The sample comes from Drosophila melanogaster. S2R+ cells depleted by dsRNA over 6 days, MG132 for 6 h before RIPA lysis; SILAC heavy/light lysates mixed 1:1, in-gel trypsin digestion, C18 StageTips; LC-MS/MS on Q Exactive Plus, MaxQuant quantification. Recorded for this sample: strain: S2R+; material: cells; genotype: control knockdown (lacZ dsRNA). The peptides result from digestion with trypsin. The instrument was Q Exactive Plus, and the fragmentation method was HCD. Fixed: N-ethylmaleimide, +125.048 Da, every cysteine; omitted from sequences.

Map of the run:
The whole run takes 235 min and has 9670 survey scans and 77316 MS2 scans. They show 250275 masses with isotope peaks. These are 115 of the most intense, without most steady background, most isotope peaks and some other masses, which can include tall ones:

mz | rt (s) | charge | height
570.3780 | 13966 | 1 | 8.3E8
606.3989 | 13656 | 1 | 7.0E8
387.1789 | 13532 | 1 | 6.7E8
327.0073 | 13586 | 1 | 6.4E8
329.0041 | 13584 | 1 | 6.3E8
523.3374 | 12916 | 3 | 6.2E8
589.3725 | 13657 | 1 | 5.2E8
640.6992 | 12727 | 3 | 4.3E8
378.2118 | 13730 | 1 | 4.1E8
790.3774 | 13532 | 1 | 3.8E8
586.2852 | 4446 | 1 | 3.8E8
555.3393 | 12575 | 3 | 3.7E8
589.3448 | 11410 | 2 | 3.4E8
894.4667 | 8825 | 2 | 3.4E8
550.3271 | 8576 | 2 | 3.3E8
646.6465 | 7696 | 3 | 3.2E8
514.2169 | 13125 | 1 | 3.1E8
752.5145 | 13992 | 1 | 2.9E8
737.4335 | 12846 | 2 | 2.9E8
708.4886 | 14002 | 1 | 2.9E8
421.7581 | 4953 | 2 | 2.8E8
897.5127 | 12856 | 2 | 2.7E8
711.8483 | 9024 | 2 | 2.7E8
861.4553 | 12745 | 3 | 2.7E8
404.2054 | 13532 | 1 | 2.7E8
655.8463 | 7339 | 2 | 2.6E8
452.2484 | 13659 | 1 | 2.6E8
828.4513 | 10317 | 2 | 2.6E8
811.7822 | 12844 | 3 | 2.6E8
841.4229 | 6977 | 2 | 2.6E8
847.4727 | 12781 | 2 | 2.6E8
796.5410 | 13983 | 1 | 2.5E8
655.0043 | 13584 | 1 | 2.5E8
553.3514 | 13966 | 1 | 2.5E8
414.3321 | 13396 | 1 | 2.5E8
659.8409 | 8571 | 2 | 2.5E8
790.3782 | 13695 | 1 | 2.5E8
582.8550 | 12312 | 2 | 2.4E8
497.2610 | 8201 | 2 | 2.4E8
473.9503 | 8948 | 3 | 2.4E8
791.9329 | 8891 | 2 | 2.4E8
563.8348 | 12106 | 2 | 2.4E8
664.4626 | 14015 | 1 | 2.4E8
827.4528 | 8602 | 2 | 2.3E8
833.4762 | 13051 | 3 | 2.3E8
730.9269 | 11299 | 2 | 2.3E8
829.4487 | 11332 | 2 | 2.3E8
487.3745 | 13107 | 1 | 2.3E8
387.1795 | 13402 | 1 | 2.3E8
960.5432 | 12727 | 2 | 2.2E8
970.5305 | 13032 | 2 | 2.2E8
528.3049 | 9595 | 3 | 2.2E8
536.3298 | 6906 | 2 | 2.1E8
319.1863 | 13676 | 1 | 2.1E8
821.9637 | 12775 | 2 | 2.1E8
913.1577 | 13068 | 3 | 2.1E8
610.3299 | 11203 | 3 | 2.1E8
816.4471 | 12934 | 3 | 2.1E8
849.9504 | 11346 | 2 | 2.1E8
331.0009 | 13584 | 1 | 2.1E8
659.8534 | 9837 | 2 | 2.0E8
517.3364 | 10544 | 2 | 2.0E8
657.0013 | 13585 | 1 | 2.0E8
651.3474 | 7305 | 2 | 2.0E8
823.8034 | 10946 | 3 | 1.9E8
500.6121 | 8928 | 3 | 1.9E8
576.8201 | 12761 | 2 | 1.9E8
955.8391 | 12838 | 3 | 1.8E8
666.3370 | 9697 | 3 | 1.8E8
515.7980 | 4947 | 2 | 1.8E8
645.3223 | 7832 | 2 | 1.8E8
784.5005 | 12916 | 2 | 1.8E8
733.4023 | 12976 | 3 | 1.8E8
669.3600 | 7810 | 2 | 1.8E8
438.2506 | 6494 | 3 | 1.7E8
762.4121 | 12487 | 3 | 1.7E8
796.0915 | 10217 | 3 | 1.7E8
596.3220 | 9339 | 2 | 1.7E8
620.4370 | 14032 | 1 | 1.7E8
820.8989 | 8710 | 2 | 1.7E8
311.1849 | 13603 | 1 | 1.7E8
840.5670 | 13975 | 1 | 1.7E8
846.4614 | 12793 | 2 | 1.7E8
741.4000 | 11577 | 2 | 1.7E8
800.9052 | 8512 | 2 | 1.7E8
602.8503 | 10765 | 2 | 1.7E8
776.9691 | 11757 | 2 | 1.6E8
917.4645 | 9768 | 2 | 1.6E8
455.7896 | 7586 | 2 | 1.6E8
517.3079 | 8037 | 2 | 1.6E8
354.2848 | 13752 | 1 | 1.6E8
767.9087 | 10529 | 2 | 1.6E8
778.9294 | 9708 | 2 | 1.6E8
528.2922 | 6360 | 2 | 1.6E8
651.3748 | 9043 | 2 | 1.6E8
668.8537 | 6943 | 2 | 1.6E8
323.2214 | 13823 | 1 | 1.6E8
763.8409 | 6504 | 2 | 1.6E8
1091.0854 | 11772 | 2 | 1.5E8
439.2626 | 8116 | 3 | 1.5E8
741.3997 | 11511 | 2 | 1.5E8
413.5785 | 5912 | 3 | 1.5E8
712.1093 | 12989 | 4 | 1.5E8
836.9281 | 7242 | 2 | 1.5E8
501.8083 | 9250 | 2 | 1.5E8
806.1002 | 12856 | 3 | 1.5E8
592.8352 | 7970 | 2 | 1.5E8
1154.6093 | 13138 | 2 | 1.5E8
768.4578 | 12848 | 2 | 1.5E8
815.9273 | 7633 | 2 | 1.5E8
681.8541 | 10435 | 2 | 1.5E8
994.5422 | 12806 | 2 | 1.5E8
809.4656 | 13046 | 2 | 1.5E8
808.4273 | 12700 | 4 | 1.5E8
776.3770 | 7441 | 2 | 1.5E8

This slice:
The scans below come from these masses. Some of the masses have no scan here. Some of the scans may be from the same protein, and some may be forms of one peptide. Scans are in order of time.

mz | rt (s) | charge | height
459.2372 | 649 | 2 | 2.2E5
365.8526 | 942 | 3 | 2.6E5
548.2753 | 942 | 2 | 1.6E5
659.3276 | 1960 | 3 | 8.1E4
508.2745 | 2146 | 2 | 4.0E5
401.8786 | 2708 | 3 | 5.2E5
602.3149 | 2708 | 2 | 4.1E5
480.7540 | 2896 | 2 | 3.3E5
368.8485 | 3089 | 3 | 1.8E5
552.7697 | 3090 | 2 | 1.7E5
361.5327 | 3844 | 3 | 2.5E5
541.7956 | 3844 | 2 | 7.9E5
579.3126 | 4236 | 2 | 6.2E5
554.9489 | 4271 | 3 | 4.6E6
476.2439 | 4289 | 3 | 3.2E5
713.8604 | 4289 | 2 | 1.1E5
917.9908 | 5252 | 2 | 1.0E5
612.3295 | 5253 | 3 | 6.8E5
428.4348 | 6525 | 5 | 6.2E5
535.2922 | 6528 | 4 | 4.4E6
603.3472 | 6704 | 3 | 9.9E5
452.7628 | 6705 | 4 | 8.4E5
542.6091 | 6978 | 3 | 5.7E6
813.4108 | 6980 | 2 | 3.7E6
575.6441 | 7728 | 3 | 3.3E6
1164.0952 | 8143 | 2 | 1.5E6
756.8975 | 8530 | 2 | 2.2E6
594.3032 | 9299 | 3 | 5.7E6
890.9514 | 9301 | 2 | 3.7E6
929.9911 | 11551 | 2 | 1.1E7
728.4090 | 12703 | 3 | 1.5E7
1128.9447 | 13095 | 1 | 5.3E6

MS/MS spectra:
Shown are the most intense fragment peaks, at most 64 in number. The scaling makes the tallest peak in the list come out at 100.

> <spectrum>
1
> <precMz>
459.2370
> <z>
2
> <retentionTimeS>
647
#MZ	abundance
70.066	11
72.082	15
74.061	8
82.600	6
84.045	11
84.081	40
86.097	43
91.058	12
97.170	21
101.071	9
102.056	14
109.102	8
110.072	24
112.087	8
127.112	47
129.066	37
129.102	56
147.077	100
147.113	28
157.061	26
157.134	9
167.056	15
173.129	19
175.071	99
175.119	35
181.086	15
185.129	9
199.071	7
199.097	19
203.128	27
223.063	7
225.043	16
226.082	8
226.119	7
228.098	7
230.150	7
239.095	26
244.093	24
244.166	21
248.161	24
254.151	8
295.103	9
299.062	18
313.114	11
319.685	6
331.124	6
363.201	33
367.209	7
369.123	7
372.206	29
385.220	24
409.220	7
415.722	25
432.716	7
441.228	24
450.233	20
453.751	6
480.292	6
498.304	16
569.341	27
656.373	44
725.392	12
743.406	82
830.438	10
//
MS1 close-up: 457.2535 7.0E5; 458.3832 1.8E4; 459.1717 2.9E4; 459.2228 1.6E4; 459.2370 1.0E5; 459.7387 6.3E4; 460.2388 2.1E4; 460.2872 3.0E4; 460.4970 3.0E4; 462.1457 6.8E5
Peaks accounted for: 74.06 [imm. T], 84.08 [imm. K-NH3], 86.10 [imm. L/I], 110.07 [imm. H], 129.10 [y1-H2O], 147.08 [a2], 147.11 [y1], 157.06 [b2-H2O], 157.13 [int(AL-CO)], 175.07 [b2], 185.13 [int(AL)], 230.15 [y2-H2O], 244.09 [b3-H2O], 248.16 [y2], 319.69 [y6-H2O^2], 331.12 [b4-H2O], 363.20 [y7-H2O^2], 367.21 [y3-H2O], 372.21 [y7^2], 385.22 [y3], 409.22 [int(SALH)], 415.72 [y8^2], 450.23 [precursor-H2O^2], 480.29 [y4-H2O], 498.30 [y4], 569.34 [y5], 656.37 [y6], 725.39 [y7-H2O], 743.41 [y7], 830.44 [y8]
Suggested sequence: SSSSALHTK
Probability correct: 0.99
Protein: Restin homolog (CLIP-190, Q9VJE5)

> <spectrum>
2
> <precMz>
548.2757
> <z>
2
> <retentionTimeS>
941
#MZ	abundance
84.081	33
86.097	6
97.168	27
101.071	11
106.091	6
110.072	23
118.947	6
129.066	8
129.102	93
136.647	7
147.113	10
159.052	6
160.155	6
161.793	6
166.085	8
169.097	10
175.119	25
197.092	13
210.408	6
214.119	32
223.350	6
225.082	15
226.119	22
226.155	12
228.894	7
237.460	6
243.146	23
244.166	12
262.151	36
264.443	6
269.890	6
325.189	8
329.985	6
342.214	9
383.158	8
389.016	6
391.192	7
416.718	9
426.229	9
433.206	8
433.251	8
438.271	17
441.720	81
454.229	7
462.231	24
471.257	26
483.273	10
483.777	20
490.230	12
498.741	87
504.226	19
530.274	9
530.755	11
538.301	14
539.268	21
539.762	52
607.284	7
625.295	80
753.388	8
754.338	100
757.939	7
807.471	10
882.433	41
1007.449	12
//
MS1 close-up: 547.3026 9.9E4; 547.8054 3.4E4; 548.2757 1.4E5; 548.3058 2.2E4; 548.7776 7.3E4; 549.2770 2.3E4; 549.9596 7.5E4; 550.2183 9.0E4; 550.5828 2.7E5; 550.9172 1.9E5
Peaks accounted for: 84.08 [imm. K-NH3], 175.12 [y1], 197.09 [b2-NH3], 214.12 [b2], 243.15 [int(NK)], 262.15 [y2], 325.19 [b3-NH3], 342.21 [b3], 391.19 [y3], 433.21 [y7-NH3^2], 441.72 [y7^2], 454.23 [b4-NH3], 462.23 [y4], 471.26 [b4], 490.23 [y8-NH3^2], 498.74 [y8^2], 539.27 [precursor-H2O^2], 539.76 [precursor-NH3^2], 607.28 [y5-H2O], 625.30 [y5], 754.34 [y6], 882.43 [y7]
Suggested sequence: VNKEYAESR
Probability correct: 0.99
Protein: Restin homolog (CLIP-190, Q9VJE5)

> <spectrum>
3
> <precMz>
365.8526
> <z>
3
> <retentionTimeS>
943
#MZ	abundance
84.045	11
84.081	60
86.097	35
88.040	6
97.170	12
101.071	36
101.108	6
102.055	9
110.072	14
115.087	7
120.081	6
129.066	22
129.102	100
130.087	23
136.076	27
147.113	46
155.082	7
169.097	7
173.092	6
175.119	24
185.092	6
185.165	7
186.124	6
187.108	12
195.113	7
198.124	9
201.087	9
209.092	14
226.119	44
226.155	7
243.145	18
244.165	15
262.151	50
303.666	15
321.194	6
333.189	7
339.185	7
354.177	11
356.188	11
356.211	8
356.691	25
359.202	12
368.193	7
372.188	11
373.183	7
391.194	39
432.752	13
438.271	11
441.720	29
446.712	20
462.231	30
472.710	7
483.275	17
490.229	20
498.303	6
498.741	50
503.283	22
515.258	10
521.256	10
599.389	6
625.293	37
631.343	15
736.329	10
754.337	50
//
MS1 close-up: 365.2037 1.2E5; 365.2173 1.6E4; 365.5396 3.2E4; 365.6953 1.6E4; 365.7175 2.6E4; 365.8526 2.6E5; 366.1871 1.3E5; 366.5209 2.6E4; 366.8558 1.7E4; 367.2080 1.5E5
Same neutral mass as scan 2, at another charge and at about the same time. Recurring here: that scan's y1, y2, y3, y4, y5, y6, y7^2 and y8^2.
Peaks accounted for: 84.05 [imm. E-H2O], 84.08 [imm. K-NH3], 101.11 [imm. K], 102.06 [imm. E], 136.08 [imm. Y], 175.12 [y1], 186.12 [a2], 262.15 [y2], 354.18 [int(NKE-H2O)], 372.19 [int(NKE)], 373.18 [y3-H2O], 391.19 [y3], 441.72 [y7^2], 462.23 [y4], 490.23 [y8-NH3^2], 498.74 [y8^2], 625.29 [y5], 736.33 [y6-H2O], 754.34 [y6]
Suggested sequence: VNKEYAESR
Probability correct: 0.99
Protein: Restin homolog (CLIP-190, Q9VJE5)

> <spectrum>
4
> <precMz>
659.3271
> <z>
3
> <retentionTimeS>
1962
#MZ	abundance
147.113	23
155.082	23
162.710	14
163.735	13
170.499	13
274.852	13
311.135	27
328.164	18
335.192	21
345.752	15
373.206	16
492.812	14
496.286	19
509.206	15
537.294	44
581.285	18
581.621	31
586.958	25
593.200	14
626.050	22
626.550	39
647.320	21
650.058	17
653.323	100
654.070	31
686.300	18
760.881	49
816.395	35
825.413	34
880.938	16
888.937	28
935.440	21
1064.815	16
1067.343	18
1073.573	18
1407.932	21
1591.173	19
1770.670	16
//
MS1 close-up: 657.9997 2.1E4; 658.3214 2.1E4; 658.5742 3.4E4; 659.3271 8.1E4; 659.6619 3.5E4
Peaks accounted for: 147.11 [y1], 311.14 [b3-NH3], 328.16 [b3], 335.19 [y3], 653.32 [precursor-H2O^3], 760.88 [y13^2], 816.40 [y14-NH3^2], 888.94 [y15^2], 935.44 [y8]
Suggested sequence: QAQQSEQKLQQESQTSK
Probability correct: 0.90
Protein: Restin homolog (CLIP-190, Q9VJE5)

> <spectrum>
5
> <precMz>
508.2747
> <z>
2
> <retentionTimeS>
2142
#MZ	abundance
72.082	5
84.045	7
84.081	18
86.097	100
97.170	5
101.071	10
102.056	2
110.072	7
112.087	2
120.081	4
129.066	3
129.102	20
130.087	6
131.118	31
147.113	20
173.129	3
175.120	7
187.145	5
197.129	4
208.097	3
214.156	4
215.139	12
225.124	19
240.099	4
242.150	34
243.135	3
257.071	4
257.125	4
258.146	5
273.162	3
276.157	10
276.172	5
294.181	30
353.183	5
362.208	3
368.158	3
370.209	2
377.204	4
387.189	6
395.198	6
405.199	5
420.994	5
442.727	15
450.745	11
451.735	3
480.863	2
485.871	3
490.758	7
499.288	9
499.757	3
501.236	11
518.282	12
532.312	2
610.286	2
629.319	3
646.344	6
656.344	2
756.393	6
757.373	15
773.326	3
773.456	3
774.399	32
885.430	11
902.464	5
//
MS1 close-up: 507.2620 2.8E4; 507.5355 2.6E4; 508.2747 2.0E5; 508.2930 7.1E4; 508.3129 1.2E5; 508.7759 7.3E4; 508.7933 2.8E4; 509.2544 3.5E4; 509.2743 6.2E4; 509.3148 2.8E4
Peaks accounted for: 84.05 [imm. E-H2O], 84.08 [imm. K-NH3], 86.10 [imm. L/I], 101.07 [imm. Q], 102.06 [imm. E], 129.10 [y1-H2O], 130.09 [y1-NH3], 147.11 [y1], 214.16 [a2], 215.14 [int(LE-CO)], 225.12 [b2-NH3], 242.15 [b2], 243.14 [int(LE)], 257.13 [int(QQ)], 258.15 [y2-H2O], 276.16 [y2], 353.18 [b3-NH3], 370.21 [b3], 387.19 [y3-H2O], 405.20 [y3], 442.73 [y7-H2O^2], 451.74 [y7^2], 499.76 [precursor-NH3^2], 518.28 [y4], 629.32 [y5-NH3], 646.34 [y5], 756.39 [y6-H2O], 757.37 [y6-NH3], 774.40 [y6], 885.43 [y7-NH3], 902.46 [y7]
Suggested sequence: LQQQLEQ[Deamidated]K
Probability correct: 0.99
Protein: Restin homolog (CLIP-190, Q9VJE5)

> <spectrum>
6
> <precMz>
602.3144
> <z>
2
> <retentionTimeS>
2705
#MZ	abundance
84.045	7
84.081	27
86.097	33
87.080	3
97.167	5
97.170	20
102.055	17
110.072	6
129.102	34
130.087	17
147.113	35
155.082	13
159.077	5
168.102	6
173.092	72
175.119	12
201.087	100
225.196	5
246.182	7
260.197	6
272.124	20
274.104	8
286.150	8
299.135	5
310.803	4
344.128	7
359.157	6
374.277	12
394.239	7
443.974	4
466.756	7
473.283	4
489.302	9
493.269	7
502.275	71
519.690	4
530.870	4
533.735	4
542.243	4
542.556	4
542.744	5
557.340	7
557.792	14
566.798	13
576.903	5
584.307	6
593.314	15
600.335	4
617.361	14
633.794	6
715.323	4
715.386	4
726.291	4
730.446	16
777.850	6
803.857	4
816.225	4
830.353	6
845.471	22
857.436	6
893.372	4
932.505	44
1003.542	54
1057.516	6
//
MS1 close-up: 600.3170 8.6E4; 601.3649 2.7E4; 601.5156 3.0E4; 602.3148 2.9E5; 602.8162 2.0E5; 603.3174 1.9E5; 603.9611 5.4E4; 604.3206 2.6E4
Peaks accounted for: 84.05 [imm. E-H2O], 84.08 [imm. K-NH3], 86.10 [imm. L/I], 102.06 [imm. E], 129.10 [y1-H2O], 130.09 [y1-NH3], 147.11 [y1], 159.08 [int(AS)], 173.09 [a2], 201.09 [b2], 246.18 [y2], 272.12 [b3], 274.10 [int(ASD)], 359.16 [b4], 374.28 [y3], 466.76 [y8^2], 489.30 [y4], 493.27 [y9-H2O^2], 502.28 [y9^2], 557.79 [y10-H2O^2], 566.80 [y10^2], 593.31 [precursor-H2O^2], 600.34 [y5-NH3], 617.36 [y5], 715.32 [b7], 730.45 [y6], 830.35 [b8], 845.47 [y7], 932.51 [y8], 1003.54 [y9], 1057.52 [b10]
Suggested sequence: AEASDLQDKVK
Probability correct: 0.99
Protein: Restin homolog (CLIP-190, Q9VJE5)

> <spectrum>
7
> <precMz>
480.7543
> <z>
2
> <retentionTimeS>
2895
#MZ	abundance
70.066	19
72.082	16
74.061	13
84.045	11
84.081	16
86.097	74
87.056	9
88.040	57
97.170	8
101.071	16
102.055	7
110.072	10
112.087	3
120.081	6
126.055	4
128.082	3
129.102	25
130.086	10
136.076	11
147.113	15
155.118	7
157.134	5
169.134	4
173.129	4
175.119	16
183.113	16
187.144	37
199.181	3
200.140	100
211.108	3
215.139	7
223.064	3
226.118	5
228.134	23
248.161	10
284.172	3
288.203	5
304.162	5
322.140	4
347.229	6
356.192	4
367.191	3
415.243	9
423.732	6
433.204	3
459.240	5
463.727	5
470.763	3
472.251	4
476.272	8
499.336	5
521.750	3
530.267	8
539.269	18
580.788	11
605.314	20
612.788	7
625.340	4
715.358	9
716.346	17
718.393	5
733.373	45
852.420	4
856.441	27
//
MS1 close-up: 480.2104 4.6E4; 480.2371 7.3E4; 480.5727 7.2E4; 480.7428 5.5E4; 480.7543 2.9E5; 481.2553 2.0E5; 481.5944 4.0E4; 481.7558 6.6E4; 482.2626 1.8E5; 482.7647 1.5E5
Peaks accounted for: 72.08 [imm. V], 74.06 [imm. T], 84.05 [imm. E-H2O], 84.08 [imm. K-NH3], 86.10 [imm. L/I], 87.06 [a1], 101.07 [imm. Q], 102.06 [imm. E], 129.10 [y1-H2O], 130.09 [y1-NH3], 147.11 [y1], 200.14 [a2], 211.11 [b2-NH3], 228.13 [b2], 248.16 [y2], 347.23 [y3], 356.19 [b3], 367.19 [y6^2], 423.73 [y7^2], 459.24 [y4-NH3], 476.27 [y4], 605.31 [y5], 715.36 [y6-H2O], 716.35 [y6-NH3], 733.37 [y6]
Suggested sequence: NLQEEVTK
Probability correct: 0.99
Protein: Restin homolog (CLIP-190, Q9VJE5)

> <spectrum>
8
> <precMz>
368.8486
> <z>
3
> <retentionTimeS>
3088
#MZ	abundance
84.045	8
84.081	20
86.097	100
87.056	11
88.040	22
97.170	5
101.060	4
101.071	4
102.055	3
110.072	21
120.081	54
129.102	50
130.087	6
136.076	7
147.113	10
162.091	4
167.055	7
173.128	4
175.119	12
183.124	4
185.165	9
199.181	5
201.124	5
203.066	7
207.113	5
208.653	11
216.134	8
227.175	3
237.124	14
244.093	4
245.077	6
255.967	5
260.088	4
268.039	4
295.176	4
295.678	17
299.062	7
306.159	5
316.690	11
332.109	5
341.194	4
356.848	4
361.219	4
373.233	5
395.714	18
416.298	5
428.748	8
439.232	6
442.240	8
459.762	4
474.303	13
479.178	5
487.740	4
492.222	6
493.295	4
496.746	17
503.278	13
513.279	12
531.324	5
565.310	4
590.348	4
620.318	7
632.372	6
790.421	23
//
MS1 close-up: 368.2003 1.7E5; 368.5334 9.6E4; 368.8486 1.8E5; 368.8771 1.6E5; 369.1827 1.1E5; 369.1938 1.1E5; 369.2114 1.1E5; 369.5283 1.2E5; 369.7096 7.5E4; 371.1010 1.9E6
Peaks accounted for: 84.05 [imm. E-H2O], 84.08 [imm. K-NH3], 86.10 [imm. L/I], 88.04 [imm. D], 102.06 [imm. E], 110.07 [imm. H], 120.08 [imm. F], 129.10 [y1-H2O], 130.09 [y1-NH3], 147.11 [y1], 207.11 [a2], 332.11 [int(SDE)], 341.19 [y3], 442.24 [y4], 479.18 [b4], 513.28 [y5]
Suggested sequence: FSDEIATGHK
Probability correct: 0.99
Protein: Restin homolog (CLIP-190, Q9VJE5)

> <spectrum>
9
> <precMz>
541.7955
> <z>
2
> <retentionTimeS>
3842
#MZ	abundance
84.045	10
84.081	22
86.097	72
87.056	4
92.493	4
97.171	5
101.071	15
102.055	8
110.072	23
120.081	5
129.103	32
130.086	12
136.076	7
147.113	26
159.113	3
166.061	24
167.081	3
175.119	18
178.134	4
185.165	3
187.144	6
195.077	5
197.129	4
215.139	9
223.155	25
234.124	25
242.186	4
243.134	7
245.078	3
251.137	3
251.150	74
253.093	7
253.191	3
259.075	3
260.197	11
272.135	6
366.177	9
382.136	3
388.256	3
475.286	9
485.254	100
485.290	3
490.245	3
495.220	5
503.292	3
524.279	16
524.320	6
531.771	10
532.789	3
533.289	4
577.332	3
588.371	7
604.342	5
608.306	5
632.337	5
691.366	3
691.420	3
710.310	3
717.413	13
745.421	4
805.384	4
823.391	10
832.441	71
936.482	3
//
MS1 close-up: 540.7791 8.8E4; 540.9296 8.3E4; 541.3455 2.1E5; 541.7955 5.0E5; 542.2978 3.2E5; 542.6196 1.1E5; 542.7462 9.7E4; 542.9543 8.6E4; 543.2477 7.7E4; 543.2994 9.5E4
Peaks accounted for: 84.05 [imm. E-H2O], 84.08 [imm. K-NH3], 86.10 [imm. L/I], 101.07 [imm. Q], 102.06 [imm. E], 110.07 [imm. H], 129.10 [y1-H2O], 130.09 [y1-NH3], 147.11 [y1], 215.14 [int(EI-CO)], 223.16 [a2], 242.19 [y2-H2O], 243.13 [int(EI)], 245.08 [int(DE)], 251.15 [b2], 253.09 [int(HD)], 260.20 [y2], 366.18 [b3], 382.14 [int(HDE)], 388.26 [y3], 475.29 [y4], 485.25 [y8^2], 495.22 [b4], 532.79 [precursor-H2O^2], 588.37 [y5], 608.31 [b5], 717.41 [y6], 805.38 [b7-H2O], 823.39 [b7], 832.44 [y7], 936.48 [b8]
Suggested sequence: LHDEISQLK
Probability correct: 0.99
Protein: Restin homolog (CLIP-190, Q9VJE5)

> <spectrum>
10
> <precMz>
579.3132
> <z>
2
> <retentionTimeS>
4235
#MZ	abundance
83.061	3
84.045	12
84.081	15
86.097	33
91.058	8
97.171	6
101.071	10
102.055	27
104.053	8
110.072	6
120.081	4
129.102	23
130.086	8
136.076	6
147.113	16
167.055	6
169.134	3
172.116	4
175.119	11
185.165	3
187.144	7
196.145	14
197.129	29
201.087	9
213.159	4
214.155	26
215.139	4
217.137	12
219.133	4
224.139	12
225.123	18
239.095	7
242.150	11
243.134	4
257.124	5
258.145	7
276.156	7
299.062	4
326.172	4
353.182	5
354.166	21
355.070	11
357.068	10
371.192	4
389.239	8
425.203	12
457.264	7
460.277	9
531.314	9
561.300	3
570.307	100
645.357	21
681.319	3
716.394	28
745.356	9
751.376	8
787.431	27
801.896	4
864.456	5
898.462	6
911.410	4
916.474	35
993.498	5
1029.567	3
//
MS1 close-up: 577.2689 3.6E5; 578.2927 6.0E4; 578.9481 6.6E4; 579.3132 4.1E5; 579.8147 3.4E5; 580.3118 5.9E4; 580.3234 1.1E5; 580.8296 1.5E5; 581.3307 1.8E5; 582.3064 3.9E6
Peaks accounted for: 84.05 [imm. E-H2O], 84.08 [imm. K-NH3], 86.10 [imm. L/I], 101.07 [a1], 102.06 [imm. E], 129.10 [y1-H2O], 130.09 [y1-NH3], 147.11 [y1], 201.09 [int(EA)], 214.16 [a2], 215.14 [int(LE-CO)], 224.14 [b2-H2O], 225.12 [b2-NH3], 242.15 [b2], 243.13 [int(LE)], 257.12 [int(AAN)], 258.15 [y2-H2O], 276.16 [y2], 353.18 [b3-H2O], 354.17 [b3-NH3], 371.19 [b3], 389.24 [y3], 425.20 [b4-NH3], 460.28 [y4], 531.31 [y5], 570.31 [precursor-H2O^2], 645.36 [y6], 681.32 [b7-NH3], 716.39 [y7], 751.38 [b8-H2O], 787.43 [y8], 864.46 [b9-H2O], 898.46 [y9-H2O], 916.47 [y9], 993.50 [b10-H2O], 1029.57 [y10]
Suggested sequence: QLEAANAALEK
Probability correct: 0.99
Protein: Restin homolog (CLIP-190, Q9VJE5)

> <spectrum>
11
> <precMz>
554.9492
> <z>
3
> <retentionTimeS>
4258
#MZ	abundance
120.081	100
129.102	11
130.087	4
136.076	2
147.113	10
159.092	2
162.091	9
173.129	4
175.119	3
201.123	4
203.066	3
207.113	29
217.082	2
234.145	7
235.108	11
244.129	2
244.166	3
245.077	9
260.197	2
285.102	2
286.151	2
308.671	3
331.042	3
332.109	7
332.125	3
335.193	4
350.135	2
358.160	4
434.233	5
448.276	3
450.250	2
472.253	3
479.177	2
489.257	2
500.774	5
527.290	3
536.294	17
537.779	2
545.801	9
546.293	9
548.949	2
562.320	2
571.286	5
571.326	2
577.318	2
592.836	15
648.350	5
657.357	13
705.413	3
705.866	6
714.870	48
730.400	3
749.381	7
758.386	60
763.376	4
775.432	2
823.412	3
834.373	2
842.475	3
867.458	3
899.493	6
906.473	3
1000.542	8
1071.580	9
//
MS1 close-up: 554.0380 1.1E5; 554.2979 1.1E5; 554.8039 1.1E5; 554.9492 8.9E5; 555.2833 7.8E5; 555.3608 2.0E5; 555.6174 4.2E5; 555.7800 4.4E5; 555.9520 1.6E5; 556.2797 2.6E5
Against scan 8, this peptide measures about 558.30 Da heavier. Shared peaks include scan 8's b4 and y1. Moved by the same mass: that scan's y3 to 899.49 (y8 here), y4 to 1000.54 (y9 here), y5 to 1071.58 (y10 here).
Peaks accounted for: 120.08 [imm. F], 129.10 [y1-H2O], 130.09 [y1-NH3], 147.11 [y1], 159.09 [y3-H2O^2], 203.07 [int(SD)], 207.11 [a2], 217.08 [int(DE-CO)], 234.15 [y2], 235.11 [b2], 245.08 [int(DE)], 332.11 [int(SDE)], 332.13 [b3-H2O], 335.19 [y3], 350.14 [b3], 358.16 [int(DEI)], 448.28 [y4], 450.25 [y8^2], 479.18 [b4], 500.77 [y9^2], 527.29 [y10-H2O^2], 536.29 [y10^2], 548.95 [precursor-H2O^3], 577.32 [y5], 592.84 [y11^2], 648.35 [y12-H2O^2], 657.36 [y12^2], 705.41 [y6], 705.87 [y13-H2O^2], 714.87 [y13^2], 749.38 [y14-H2O^2], 758.39 [y14^2], 842.48 [y7], 899.49 [y8], 1000.54 [y9], 1071.58 [y10]
Suggested sequence: FSDEIATGHKELTSK
Probability correct: 0.99
Protein: Restin homolog (CLIP-190, Q9VJE5)

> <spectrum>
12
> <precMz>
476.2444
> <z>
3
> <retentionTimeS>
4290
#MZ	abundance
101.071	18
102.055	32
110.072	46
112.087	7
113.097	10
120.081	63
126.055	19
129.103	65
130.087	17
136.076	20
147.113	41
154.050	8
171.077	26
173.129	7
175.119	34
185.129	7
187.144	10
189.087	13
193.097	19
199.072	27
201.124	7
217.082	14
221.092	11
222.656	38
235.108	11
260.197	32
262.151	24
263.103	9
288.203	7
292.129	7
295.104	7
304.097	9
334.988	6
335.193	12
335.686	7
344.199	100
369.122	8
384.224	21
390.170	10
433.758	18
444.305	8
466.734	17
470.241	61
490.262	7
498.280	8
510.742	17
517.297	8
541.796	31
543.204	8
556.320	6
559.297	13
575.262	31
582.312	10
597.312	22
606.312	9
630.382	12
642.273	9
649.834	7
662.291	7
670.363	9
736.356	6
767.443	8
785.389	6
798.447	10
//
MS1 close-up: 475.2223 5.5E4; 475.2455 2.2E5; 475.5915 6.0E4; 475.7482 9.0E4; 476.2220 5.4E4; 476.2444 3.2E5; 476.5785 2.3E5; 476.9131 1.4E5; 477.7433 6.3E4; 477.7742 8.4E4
Peaks accounted for: 101.07 [a1], 102.06 [imm. E], 110.07 [imm. H], 129.10 [y1-H2O], 130.09 [y1-NH3], 147.11 [y1], 199.07 [b2-NH3], 260.20 [y2], 384.22 [y6^2], 390.17 [b7-H2O^2], 433.76 [y7^2], 470.24 [precursor-H2O^3], 498.28 [y8^2], 510.74 [b9-H2O^2], 517.30 [y4], 541.80 [y9^2], 543.20 [b5-H2O], 575.26 [b10-H2O^2], 597.31 [y10-H2O^2], 606.31 [y10^2], 630.38 [y5], 642.27 [b6-H2O], 649.83 [y11^2], 767.44 [y6]
Suggested sequence: QSESEVHLQEIK
Probability correct: 0.99
Protein: Restin homolog (CLIP-190, Q9VJE5)

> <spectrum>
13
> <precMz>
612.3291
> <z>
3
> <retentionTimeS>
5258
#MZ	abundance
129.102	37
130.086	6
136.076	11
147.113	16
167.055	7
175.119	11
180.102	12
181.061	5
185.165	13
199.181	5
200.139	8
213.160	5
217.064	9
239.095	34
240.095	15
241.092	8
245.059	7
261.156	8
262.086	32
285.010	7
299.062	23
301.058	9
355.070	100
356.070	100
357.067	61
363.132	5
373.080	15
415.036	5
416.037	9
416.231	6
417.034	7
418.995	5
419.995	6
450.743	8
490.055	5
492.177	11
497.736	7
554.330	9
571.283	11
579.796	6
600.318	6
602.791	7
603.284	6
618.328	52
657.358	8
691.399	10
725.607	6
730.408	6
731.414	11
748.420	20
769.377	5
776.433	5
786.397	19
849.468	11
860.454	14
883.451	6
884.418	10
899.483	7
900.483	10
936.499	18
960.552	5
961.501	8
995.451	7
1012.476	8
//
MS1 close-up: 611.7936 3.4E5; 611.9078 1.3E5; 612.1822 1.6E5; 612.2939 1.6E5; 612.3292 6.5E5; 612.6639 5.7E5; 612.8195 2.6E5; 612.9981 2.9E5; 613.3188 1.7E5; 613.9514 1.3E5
Peaks accounted for: 129.10 [y1-H2O], 130.09 [y1-NH3], 147.11 [y1], 200.14 [b2], 416.23 [y8-H2O^2], 657.36 [b6], 691.40 [y6], 730.41 [y7-H2O], 748.42 [y7], 769.38 [b7-NH3], 786.40 [b7], 849.47 [y8], 899.48 [b8], 936.50 [y9]
Suggested sequence: AKTENLELSTGTQTTIK
Probability correct: 0.99
Protein: Restin homolog (CLIP-190, Q9VJE5)
Probable co-eluting peptide: M[Oxidation]NTEIPM[Oxidation]LNK, 2+, precursor 611.79. Ions: 261.16 [y2], 262.09 [b2], 363.13 [b3], 492.18 [b4], 618.33 [y5], 731.41 [y6], 860.45 [y7], 961.50 [y8]

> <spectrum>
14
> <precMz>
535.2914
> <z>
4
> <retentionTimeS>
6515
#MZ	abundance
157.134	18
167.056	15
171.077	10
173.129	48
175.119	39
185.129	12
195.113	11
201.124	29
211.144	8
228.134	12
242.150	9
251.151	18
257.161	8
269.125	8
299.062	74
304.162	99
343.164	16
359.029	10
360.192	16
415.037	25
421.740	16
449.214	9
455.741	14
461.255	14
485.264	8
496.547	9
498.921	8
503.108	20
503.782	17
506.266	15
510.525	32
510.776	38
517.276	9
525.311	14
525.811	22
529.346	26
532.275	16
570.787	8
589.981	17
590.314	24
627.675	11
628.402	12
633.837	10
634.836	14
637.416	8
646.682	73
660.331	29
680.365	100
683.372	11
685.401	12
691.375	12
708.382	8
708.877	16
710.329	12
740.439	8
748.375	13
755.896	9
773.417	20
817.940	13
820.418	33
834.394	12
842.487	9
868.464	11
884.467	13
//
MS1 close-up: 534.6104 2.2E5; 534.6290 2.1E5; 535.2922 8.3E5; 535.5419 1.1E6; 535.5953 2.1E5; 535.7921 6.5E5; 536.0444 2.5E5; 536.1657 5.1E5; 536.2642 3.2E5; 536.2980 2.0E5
Peaks accounted for: 173.13 [a2], 175.12 [y1], 201.12 [b2], 242.15 [int(LQ)], 251.15 [int(HL)], 304.16 [y2], 455.74 [y7^2], 461.26 [y11^3], 485.26 [y16^4], 506.27 [y8^2], 510.53 [y17^4], 510.78 [y17^4 isotope], 532.28 [y4], 570.79 [y9^2], 589.98 [y14^3], 590.31 [y14^3 isotope], 627.68 [y15^3], 634.84 [y10^2], 646.68 [y16^3], 660.33 [y5], 680.37 [y17^3], 683.37 [b12^2], 691.38 [y11^2], 755.90 [y12^2], 773.42 [y6], 820.42 [y13^2], 884.47 [y14^2]
Suggested sequence: VTGIKEELKETHLQLDER
Probability correct: 0.99
Protein: Restin homolog (CLIP-190, Q9VJE5)

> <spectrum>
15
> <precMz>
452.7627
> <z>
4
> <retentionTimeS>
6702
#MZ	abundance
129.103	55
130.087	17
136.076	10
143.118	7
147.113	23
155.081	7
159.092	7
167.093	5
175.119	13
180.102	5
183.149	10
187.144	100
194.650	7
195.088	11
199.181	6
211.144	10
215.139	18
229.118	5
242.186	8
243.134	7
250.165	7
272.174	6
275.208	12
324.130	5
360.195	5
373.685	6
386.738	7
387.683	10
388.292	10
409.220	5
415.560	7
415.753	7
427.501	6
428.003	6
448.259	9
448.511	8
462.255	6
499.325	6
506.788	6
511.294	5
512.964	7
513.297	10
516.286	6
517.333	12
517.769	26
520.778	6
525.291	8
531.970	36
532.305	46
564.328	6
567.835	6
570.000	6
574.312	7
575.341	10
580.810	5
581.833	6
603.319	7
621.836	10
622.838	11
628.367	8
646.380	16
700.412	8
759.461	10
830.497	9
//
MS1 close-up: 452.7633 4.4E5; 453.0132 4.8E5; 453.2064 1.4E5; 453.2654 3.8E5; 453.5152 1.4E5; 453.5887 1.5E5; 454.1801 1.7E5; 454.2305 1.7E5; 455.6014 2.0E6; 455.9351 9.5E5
Peaks accounted for: 129.10 [y1-H2O], 130.09 [y1-NH3], 147.11 [y1], 167.09 [int(GH-CO)], 187.14 [a2], 194.65 [y3^2], 195.09 [int(GH)], 215.14 [b2], 242.19 [int(KL)], 243.13 [int(LE)], 250.17 [y4-H2O^2], 275.21 [y2], 324.13 [int(GHE)], 388.29 [y3], 409.22 [b4], 415.75 [y7^2], 427.50 [y15^4], 448.26 [precursor-H2O^4], 448.51 [precursor-H2O^4 isotope], 499.33 [y4-H2O], 506.79 [y9-NH3^2], 512.96 [y13^3], 513.30 [y13^3 isotope], 516.29 [b10-H2O^2], 517.33 [y4], 525.29 [b10^2], 531.97 [y14^3], 532.31 [y14^3 isotope], 581.83 [b11^2], 628.37 [y5-H2O], 646.38 [y5], 700.41 [y12^2], 759.46 [y6], 830.50 [y7]
Suggested sequence: TLGHEKLQAALEELKK
Probability correct: 0.99
Protein: Restin homolog (CLIP-190, Q9VJE5)

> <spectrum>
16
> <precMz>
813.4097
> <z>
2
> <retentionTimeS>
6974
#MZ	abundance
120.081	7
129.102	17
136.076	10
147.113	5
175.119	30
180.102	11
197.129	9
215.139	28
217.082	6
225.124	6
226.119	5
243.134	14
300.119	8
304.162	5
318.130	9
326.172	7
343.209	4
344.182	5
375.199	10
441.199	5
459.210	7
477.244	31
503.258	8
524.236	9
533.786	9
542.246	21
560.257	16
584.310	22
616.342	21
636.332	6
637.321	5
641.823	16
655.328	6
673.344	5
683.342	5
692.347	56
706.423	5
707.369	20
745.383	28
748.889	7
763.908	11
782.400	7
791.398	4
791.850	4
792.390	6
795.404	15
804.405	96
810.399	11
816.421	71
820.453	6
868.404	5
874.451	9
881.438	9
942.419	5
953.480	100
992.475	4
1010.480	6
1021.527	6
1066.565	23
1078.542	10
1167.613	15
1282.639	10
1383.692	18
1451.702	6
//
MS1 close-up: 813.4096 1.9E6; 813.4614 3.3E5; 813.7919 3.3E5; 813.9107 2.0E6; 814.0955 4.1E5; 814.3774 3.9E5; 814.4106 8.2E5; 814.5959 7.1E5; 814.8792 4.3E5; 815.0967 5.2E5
Peaks accounted for: 175.12 [y1], 215.14 [a2], 217.08 [int(TD)], 225.12 [b2-H2O], 243.13 [b2], 300.12 [int(TDT-H2O)], 304.16 [y2], 318.13 [int(TDT)], 326.17 [b3-H2O], 344.18 [b3], 375.20 [y3], 441.20 [b4-H2O], 459.21 [b4], 477.24 [y8^2], 503.26 [y4], 533.79 [y9^2], 542.25 [b5-H2O], 560.26 [b5], 584.31 [y10^2], 616.34 [y5], 641.82 [y11^2], 655.33 [b6-H2O], 673.34 [b6], 683.34 [y12-H2O^2], 692.35 [y12^2], 745.38 [y6], 748.89 [y13^2], 782.40 [a7], 792.39 [b7-H2O], 804.41 [precursor-H2O^2], 810.40 [b7], 816.42 [y7], 881.44 [b8], 953.48 [y8], 992.48 [b9-H2O], 1010.48 [b9], 1066.57 [y9], 1167.61 [y10], 1282.64 [y11], 1383.69 [y12], 1451.70 [b13]
Suggested sequence: EITDTLHAELQAER
Probability correct: 0.99
Protein: Restin homolog (CLIP-190, Q9VJE5)

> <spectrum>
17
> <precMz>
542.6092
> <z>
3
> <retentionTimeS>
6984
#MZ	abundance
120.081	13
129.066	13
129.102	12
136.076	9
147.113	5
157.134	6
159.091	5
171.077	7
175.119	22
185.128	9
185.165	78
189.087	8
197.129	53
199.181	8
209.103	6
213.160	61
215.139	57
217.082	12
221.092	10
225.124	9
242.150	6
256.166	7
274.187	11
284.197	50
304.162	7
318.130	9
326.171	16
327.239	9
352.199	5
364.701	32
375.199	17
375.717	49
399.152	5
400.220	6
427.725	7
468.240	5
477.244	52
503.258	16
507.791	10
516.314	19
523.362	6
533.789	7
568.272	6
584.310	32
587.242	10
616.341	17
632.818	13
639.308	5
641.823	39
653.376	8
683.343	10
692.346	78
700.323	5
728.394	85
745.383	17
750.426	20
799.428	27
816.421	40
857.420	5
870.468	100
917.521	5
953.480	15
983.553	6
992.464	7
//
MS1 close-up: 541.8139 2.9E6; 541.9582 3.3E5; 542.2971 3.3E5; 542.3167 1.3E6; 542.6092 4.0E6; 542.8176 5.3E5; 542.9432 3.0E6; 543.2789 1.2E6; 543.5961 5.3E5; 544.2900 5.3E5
Same neutral mass as scan 16, at another charge and at about the same time. Shared peaks include scan 16's y6, y7, y8, y8^2, y9^2, y10^2, y11^2 and y12^2.
Peaks accounted for: 175.12 [y1], 215.14 [a2], 225.12 [b2-H2O], 304.16 [y2], 318.13 [int(TDT)], 326.17 [b3-H2O], 352.20 [int(TLH)], 375.20 [y3], 468.24 [y8-H2O^2], 477.24 [y8^2], 503.26 [y4], 533.79 [y9^2], 584.31 [y10^2], 616.34 [y5], 632.82 [y11-H2O^2], 641.82 [y11^2], 683.34 [y12-H2O^2], 692.35 [y12^2], 745.38 [y6], 816.42 [y7], 953.48 [y8], 992.46 [b9-H2O]
Suggested sequence: EITDTLHAELQAER
Probability correct: 0.99
Protein: Restin homolog (CLIP-190, Q9VJE5)
Probable co-eluting peptide: VLAAPDIEVR, 2+, precursor 541.81. Ions: 213.16 [b2], 274.19 [y2], 284.20 [b3], 516.31 [y4], 728.39 [y6], 799.43 [y7], 870.47 [y8], 983.55 [y9]

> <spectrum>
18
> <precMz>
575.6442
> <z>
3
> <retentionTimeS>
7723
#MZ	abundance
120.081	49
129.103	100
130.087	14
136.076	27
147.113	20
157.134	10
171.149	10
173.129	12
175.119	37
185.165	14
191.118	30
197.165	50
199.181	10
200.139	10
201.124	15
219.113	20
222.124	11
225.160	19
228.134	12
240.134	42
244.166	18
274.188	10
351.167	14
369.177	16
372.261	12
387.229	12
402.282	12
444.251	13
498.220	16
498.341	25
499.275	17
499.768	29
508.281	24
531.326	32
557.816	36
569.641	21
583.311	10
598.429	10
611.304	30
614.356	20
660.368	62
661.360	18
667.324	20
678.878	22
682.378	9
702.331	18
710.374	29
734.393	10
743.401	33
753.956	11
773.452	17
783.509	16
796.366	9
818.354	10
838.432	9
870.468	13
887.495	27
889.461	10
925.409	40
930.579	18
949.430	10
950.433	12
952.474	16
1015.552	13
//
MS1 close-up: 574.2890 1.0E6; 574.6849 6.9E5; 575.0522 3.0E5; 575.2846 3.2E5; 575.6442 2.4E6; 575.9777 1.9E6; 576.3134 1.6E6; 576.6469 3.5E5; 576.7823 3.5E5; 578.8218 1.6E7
Peaks accounted for: 175.12 [y1], 200.14 [int(VQ-CO)], 222.12 [b2-H2O], 228.13 [int(VQ)], 240.13 [b2], 274.19 [y2], 351.17 [b3-H2O], 369.18 [b3], 387.23 [y6^2], 402.28 [y3], 444.25 [y7^2], 498.22 [b4], 499.28 [y8-H2O^2], 499.77 [y8-NH3^2], 508.28 [y8^2], 531.33 [y4], 557.82 [y9^2], 569.64 [precursor-H2O^3], 583.31 [a5], 611.30 [b5], 614.36 [y10^2], 660.37 [y5], 678.88 [y11^2], 682.38 [a6], 710.37 [b6], 734.39 [y12-H2O^2], 743.40 [y12^2], 773.45 [y6], 838.43 [b7], 870.47 [y7-NH3], 887.50 [y7], 952.47 [b8], 1015.55 [y8]
Suggested sequence: [Gln->pyro-Glu]-QKEELVQNLEEKVR
Probability correct: 0.99
Protein: Restin homolog (CLIP-190, Q9VJE5)
Probable co-eluting peptide: AFFNALIKPK, 2+, precursor 574.85. Ions: 147.11 [y1], 219.11 [b2], 244.17 [y2], 372.26 [y3], 598.43 [y5], 783.51 [y7], 930.58 [y8]

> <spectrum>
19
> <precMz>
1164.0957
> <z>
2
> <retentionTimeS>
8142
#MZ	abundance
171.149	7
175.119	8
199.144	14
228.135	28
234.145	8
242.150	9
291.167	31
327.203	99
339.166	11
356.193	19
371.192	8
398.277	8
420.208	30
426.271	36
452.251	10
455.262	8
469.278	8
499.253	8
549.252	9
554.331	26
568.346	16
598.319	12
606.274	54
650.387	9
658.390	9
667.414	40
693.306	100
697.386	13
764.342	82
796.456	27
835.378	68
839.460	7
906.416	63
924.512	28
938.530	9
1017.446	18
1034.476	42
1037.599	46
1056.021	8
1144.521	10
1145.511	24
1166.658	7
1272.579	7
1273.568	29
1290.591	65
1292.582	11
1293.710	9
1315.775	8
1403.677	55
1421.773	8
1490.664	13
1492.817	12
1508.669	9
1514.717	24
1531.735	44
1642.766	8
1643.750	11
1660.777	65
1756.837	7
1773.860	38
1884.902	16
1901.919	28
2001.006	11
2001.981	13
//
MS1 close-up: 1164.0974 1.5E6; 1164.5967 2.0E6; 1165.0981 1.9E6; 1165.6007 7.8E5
Peaks accounted for: 171.15 [a2], 199.14 [b2], 228.14 [int(VQ)], 234.15 [y2], 242.15 [int(QL)], 291.17 [y3], 327.20 [b3], 356.19 [int(QVQ)], 371.19 [int(QLE)], 398.28 [a4], 420.21 [y4], 426.27 [b4], 455.26 [int(VQVQ)], 469.28 [int(QVQL)], 499.25 [int(QLEQ)], 549.25 [y5], 554.33 [b5], 606.27 [y6], 650.39 [b6-NH3], 667.41 [b6], 693.31 [y7], 764.34 [y8], 796.46 [b7], 835.38 [y9], 906.42 [y10], 924.51 [b8], 1017.45 [y11-NH3], 1034.48 [y11], 1037.60 [b9], 1056.02 [y20-H2O^2], 1144.52 [y12-H2O], 1145.51 [y12-NH3], 1272.58 [y13-H2O], 1273.57 [y13-NH3], 1290.59 [y13], 1293.71 [b11], 1403.68 [y14], 1421.77 [b12], 1492.82 [b13], 1514.72 [y15-NH3], 1531.74 [y15], 1642.77 [y16-H2O], 1643.75 [y16-NH3], 1660.78 [y16], 1756.84 [y17-NH3], 1773.86 [y17], 1884.90 [y18-NH3], 1901.92 [y18], 2001.01 [y19]
Suggested sequence: VVQVQLEQLQQQAAASGEEGSK
Probability correct: 0.99
Protein: Restin homolog (CLIP-190, Q9VJE5)

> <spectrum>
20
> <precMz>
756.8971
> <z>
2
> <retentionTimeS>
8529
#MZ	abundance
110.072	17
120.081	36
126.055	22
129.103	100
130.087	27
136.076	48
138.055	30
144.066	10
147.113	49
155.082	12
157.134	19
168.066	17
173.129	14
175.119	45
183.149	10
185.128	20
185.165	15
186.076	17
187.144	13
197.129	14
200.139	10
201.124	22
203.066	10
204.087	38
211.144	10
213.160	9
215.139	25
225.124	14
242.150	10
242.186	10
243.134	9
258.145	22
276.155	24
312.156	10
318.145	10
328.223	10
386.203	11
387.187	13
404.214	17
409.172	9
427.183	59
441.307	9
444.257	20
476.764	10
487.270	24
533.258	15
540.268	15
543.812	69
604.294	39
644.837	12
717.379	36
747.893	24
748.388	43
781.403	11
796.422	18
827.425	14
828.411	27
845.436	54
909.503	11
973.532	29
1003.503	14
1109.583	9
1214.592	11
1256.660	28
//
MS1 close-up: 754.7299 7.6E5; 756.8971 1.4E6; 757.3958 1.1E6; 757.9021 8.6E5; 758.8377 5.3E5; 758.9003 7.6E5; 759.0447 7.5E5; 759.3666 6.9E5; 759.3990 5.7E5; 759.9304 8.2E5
Peaks accounted for: 129.10 [y1-H2O], 130.09 [y1-NH3], 147.11 [y1], 157.13 [int(LA-CO)], 173.13 [int(IS-CO)], 185.13 [int(LA)], 197.13 [a2], 201.12 [int(IS)], 203.07 [int(SD)], 225.12 [b2], 242.15 [int(QL)], 242.19 [int(LK)], 258.15 [y2-H2O], 276.16 [y2], 312.16 [b3], 386.20 [y3-H2O], 387.19 [y3-NH3], 404.21 [y3], 409.17 [b4-H2O], 427.18 [b4], 487.27 [y8^2], 533.26 [y4], 540.27 [b5], 543.81 [y9^2], 604.29 [y5], 644.84 [y11^2], 717.38 [y6], 747.89 [precursor-H2O^2], 748.39 [precursor-NH3^2], 796.42 [b7], 827.43 [y7-H2O], 828.41 [y7-NH3], 845.44 [y7], 909.50 [b8], 973.53 [y8], 1109.58 [b10]
Suggested sequence: [Gln->pyro-Glu]-QISDLKQLAEQEK
Probability correct: 0.99
Protein: Restin homolog (CLIP-190, Q9VJE5)

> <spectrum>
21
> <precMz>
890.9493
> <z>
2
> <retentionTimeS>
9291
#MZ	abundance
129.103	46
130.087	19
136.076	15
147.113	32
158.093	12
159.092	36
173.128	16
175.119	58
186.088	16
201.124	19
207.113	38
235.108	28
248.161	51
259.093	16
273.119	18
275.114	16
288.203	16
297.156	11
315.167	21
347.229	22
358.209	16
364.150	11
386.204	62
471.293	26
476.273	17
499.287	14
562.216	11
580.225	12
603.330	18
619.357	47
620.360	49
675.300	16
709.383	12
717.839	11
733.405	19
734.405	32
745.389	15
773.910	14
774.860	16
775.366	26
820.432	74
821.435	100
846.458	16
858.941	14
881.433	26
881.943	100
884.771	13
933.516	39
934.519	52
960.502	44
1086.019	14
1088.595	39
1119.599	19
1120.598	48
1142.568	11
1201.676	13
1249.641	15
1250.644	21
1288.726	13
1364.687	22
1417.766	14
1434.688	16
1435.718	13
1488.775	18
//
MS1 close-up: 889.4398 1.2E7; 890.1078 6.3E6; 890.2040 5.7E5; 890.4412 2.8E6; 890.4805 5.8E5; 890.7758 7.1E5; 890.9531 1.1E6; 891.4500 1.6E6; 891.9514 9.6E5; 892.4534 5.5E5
Against scan 7, this peptide measures about 820.39 Da heavier. Shared peaks include scan 7's y1, y2, y3 and y4.
Peaks accounted for: 129.10 [y1-H2O], 130.09 [y1-NH3], 147.11 [y1], 207.11 [a2], 235.11 [b2], 248.16 [y2], 347.23 [y3], 364.15 [b3], 476.27 [y4], 562.22 [b5-H2O], 580.23 [b5], 675.30 [b6-H2O], 709.38 [y12^2], 717.84 [b12^2], 773.91 [y13^2], 846.46 [y7], 881.94 [precursor-H2O^2], 960.50 [y8], 1088.60 [y9], 1201.68 [y10], 1417.77 [y12], 1434.69 [b12]
Suggested sequence: SFEESIKNLQEEVTK
Probability correct: 0.99
Protein: Restin homolog (CLIP-190, Q9VJE5)

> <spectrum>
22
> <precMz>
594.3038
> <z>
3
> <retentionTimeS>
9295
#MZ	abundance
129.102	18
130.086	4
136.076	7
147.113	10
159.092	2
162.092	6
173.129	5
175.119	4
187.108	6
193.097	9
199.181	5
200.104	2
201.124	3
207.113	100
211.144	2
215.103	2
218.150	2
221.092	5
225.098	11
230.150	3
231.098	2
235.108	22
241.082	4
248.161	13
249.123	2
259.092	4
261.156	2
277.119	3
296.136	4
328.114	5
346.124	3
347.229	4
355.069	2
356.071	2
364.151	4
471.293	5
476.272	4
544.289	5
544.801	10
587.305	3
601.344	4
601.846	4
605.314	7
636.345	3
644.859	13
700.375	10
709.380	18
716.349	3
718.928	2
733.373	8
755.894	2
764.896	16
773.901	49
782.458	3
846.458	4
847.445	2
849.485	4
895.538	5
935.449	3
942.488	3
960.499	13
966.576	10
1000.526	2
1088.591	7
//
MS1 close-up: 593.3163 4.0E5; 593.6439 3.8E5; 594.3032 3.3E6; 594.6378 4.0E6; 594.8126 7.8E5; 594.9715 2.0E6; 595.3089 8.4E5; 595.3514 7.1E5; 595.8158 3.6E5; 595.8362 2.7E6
Same neutral mass as scan 21, in a different charge state and at about the same time. Shared peaks include scan 21's y2, y3, y4, y7, y8, y9, y12^2 and y13^2.
Peaks accounted for: 129.10 [y1-H2O], 130.09 [y1-NH3], 147.11 [y1], 173.13 [int(SI-CO)], 201.12 [int(SI)], 207.11 [a2], 230.15 [y2-H2O], 231.10 [int(EE-CO)], 235.11 [b2], 241.08 [int(EE-H2O)], 248.16 [y2], 249.12 [int(FE-CO)], 259.09 [int(EE)], 277.12 [int(FE)], 328.11 [int(EES-H2O)], 346.12 [int(EES)], 347.23 [y3], 364.15 [b3], 476.27 [y4], 544.80 [y9^2], 587.31 [y5-H2O], 601.34 [y10^2], 601.85 [y10^2 isotope], 605.31 [y5], 636.35 [y11-NH3^2], 644.86 [y11^2], 700.38 [y12-H2O^2], 709.38 [y12^2], 716.35 [y6-NH3], 733.37 [y6], 764.90 [y13-H2O^2], 773.90 [y13^2], 846.46 [y7], 935.45 [b8], 942.49 [y8-H2O], 960.50 [y8], 1088.59 [y9]
Suggested sequence: SFEESIKNLQEEVTK
Probability correct: 0.99
Protein: Restin homolog (CLIP-190, Q9VJE5)

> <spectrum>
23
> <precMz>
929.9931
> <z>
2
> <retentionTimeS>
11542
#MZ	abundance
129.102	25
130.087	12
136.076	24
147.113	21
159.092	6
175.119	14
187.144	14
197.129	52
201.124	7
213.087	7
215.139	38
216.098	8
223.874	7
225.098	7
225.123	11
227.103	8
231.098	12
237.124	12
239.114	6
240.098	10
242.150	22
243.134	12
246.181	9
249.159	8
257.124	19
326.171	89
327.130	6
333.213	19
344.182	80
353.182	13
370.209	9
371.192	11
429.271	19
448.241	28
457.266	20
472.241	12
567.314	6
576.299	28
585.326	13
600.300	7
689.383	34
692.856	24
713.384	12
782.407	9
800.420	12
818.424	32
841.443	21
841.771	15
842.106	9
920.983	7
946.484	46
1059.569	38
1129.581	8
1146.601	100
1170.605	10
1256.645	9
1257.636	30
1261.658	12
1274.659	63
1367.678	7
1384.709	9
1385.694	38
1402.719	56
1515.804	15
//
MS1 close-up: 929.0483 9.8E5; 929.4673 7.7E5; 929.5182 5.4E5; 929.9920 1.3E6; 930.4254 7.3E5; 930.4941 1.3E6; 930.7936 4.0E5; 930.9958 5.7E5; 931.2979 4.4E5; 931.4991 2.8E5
Peaks accounted for: 129.10 [y1-H2O], 130.09 [y1-NH3], 147.11 [y1], 187.14 [a2], 197.13 [b2-H2O], 201.12 [int(SL)], 213.09 [int(TE-H2O)], 215.14 [b2], 216.10 [int(QS)], 225.12 [int(EI-H2O)], 231.10 [int(TE)], 242.15 [int(IQ)], 243.13 [int(EI)], 246.18 [y2], 257.12 [int(QQ)], 326.17 [b3-H2O], 333.21 [y3], 344.18 [b3], 353.18 [int(EIQ-H2O)], 370.21 [int(IQQ)], 371.19 [int(EIQ)], 429.27 [a4], 448.24 [y4], 457.27 [b4], 472.24 [int(TEIQ)], 567.31 [b5-H2O], 576.30 [y5], 585.33 [b5], 689.38 [y6], 692.86 [y12-H2O^2], 713.38 [b6], 782.41 [b7-H2O], 800.42 [b7], 818.42 [y7], 920.98 [precursor-H2O^2], 946.48 [y8], 1059.57 [y9], 1129.58 [y10-NH3], 1146.60 [y10], 1170.61 [b10], 1256.65 [y11-H2O], 1257.64 [y11-NH3], 1274.66 [y11], 1384.71 [y12-H2O], 1385.69 [y12-NH3], 1402.72 [y12], 1515.80 [y13]
Suggested sequence: LTEIQQSLQELQDSVK
Probability correct: 0.99
Protein: Restin homolog (CLIP-190, Q9VJE5)

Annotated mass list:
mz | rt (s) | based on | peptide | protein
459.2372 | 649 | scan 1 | SSSSALHTK | CLIP-190
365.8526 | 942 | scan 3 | VNKEYAESR | CLIP-190
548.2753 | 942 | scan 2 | VNKEYAESR | CLIP-190
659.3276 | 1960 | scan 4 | QAQQSEQKLQQESQTSK | CLIP-190
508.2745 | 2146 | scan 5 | LQQQLEQ[Deamidated]K | CLIP-190
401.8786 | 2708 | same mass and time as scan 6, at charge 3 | AEASDLQDKVK | CLIP-190
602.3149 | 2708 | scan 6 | AEASDLQDKVK | CLIP-190
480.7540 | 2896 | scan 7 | NLQEEVTK | CLIP-190
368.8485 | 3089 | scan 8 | FSDEIATGHK | CLIP-190
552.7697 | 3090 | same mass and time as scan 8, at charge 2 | FSDEIATGHK | CLIP-190
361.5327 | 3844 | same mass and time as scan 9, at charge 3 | LHDEISQLK | CLIP-190
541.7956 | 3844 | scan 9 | LHDEISQLK | CLIP-190
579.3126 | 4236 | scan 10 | QLEAANAALEK | CLIP-190
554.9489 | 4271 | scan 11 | FSDEIATGHKELTSK | CLIP-190
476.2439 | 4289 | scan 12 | QSESEVHLQEIK | CLIP-190
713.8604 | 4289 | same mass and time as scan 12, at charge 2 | QSESEVHLQEIK | CLIP-190
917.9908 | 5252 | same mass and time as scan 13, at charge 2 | AKTENLELSTGTQTTIK | CLIP-190
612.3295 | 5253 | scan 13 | AKTENLELSTGTQTTIK | CLIP-190
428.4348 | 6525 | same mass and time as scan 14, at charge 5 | VTGIKEELKETHLQLDER | CLIP-190
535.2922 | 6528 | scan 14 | VTGIKEELKETHLQLDER | CLIP-190
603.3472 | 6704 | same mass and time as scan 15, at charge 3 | TLGHEKLQAALEELKK | CLIP-190
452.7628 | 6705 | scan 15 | TLGHEKLQAALEELKK | CLIP-190
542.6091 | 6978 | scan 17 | EITDTLHAELQAER | CLIP-190
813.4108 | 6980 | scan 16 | EITDTLHAELQAER | CLIP-190
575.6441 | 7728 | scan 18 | [Gln->pyro-Glu]-QKEELVQNLEEKVR | CLIP-190
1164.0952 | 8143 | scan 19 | VVQVQLEQLQQQAAASGEEGSK | CLIP-190
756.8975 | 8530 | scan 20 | [Gln->pyro-Glu]-QISDLKQLAEQEK | CLIP-190
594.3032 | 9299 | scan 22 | SFEESIKNLQEEVTK | CLIP-190
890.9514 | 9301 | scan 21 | SFEESIKNLQEEVTK | CLIP-190
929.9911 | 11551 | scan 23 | LTEIQQSLQELQDSVK | CLIP-190
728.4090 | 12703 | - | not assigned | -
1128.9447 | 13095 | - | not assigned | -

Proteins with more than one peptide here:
- Scans 1, 2, 3, 4, 5, 6, 7, 8, 9, 10, 11, 12, 13, 14, 15, 16, 17, 18, 19, 20, 21, 22 and 23: 20 peptides of Restin homolog (CLIP-190, Q9VJE5). These scans cover residues 700-712, 750-761, 781-804, 833-854, 859-867, 939-992, 996-1010, 1052-1083, 1170-1187, 1200-1216 and 1219-1248 of its 1690 residues.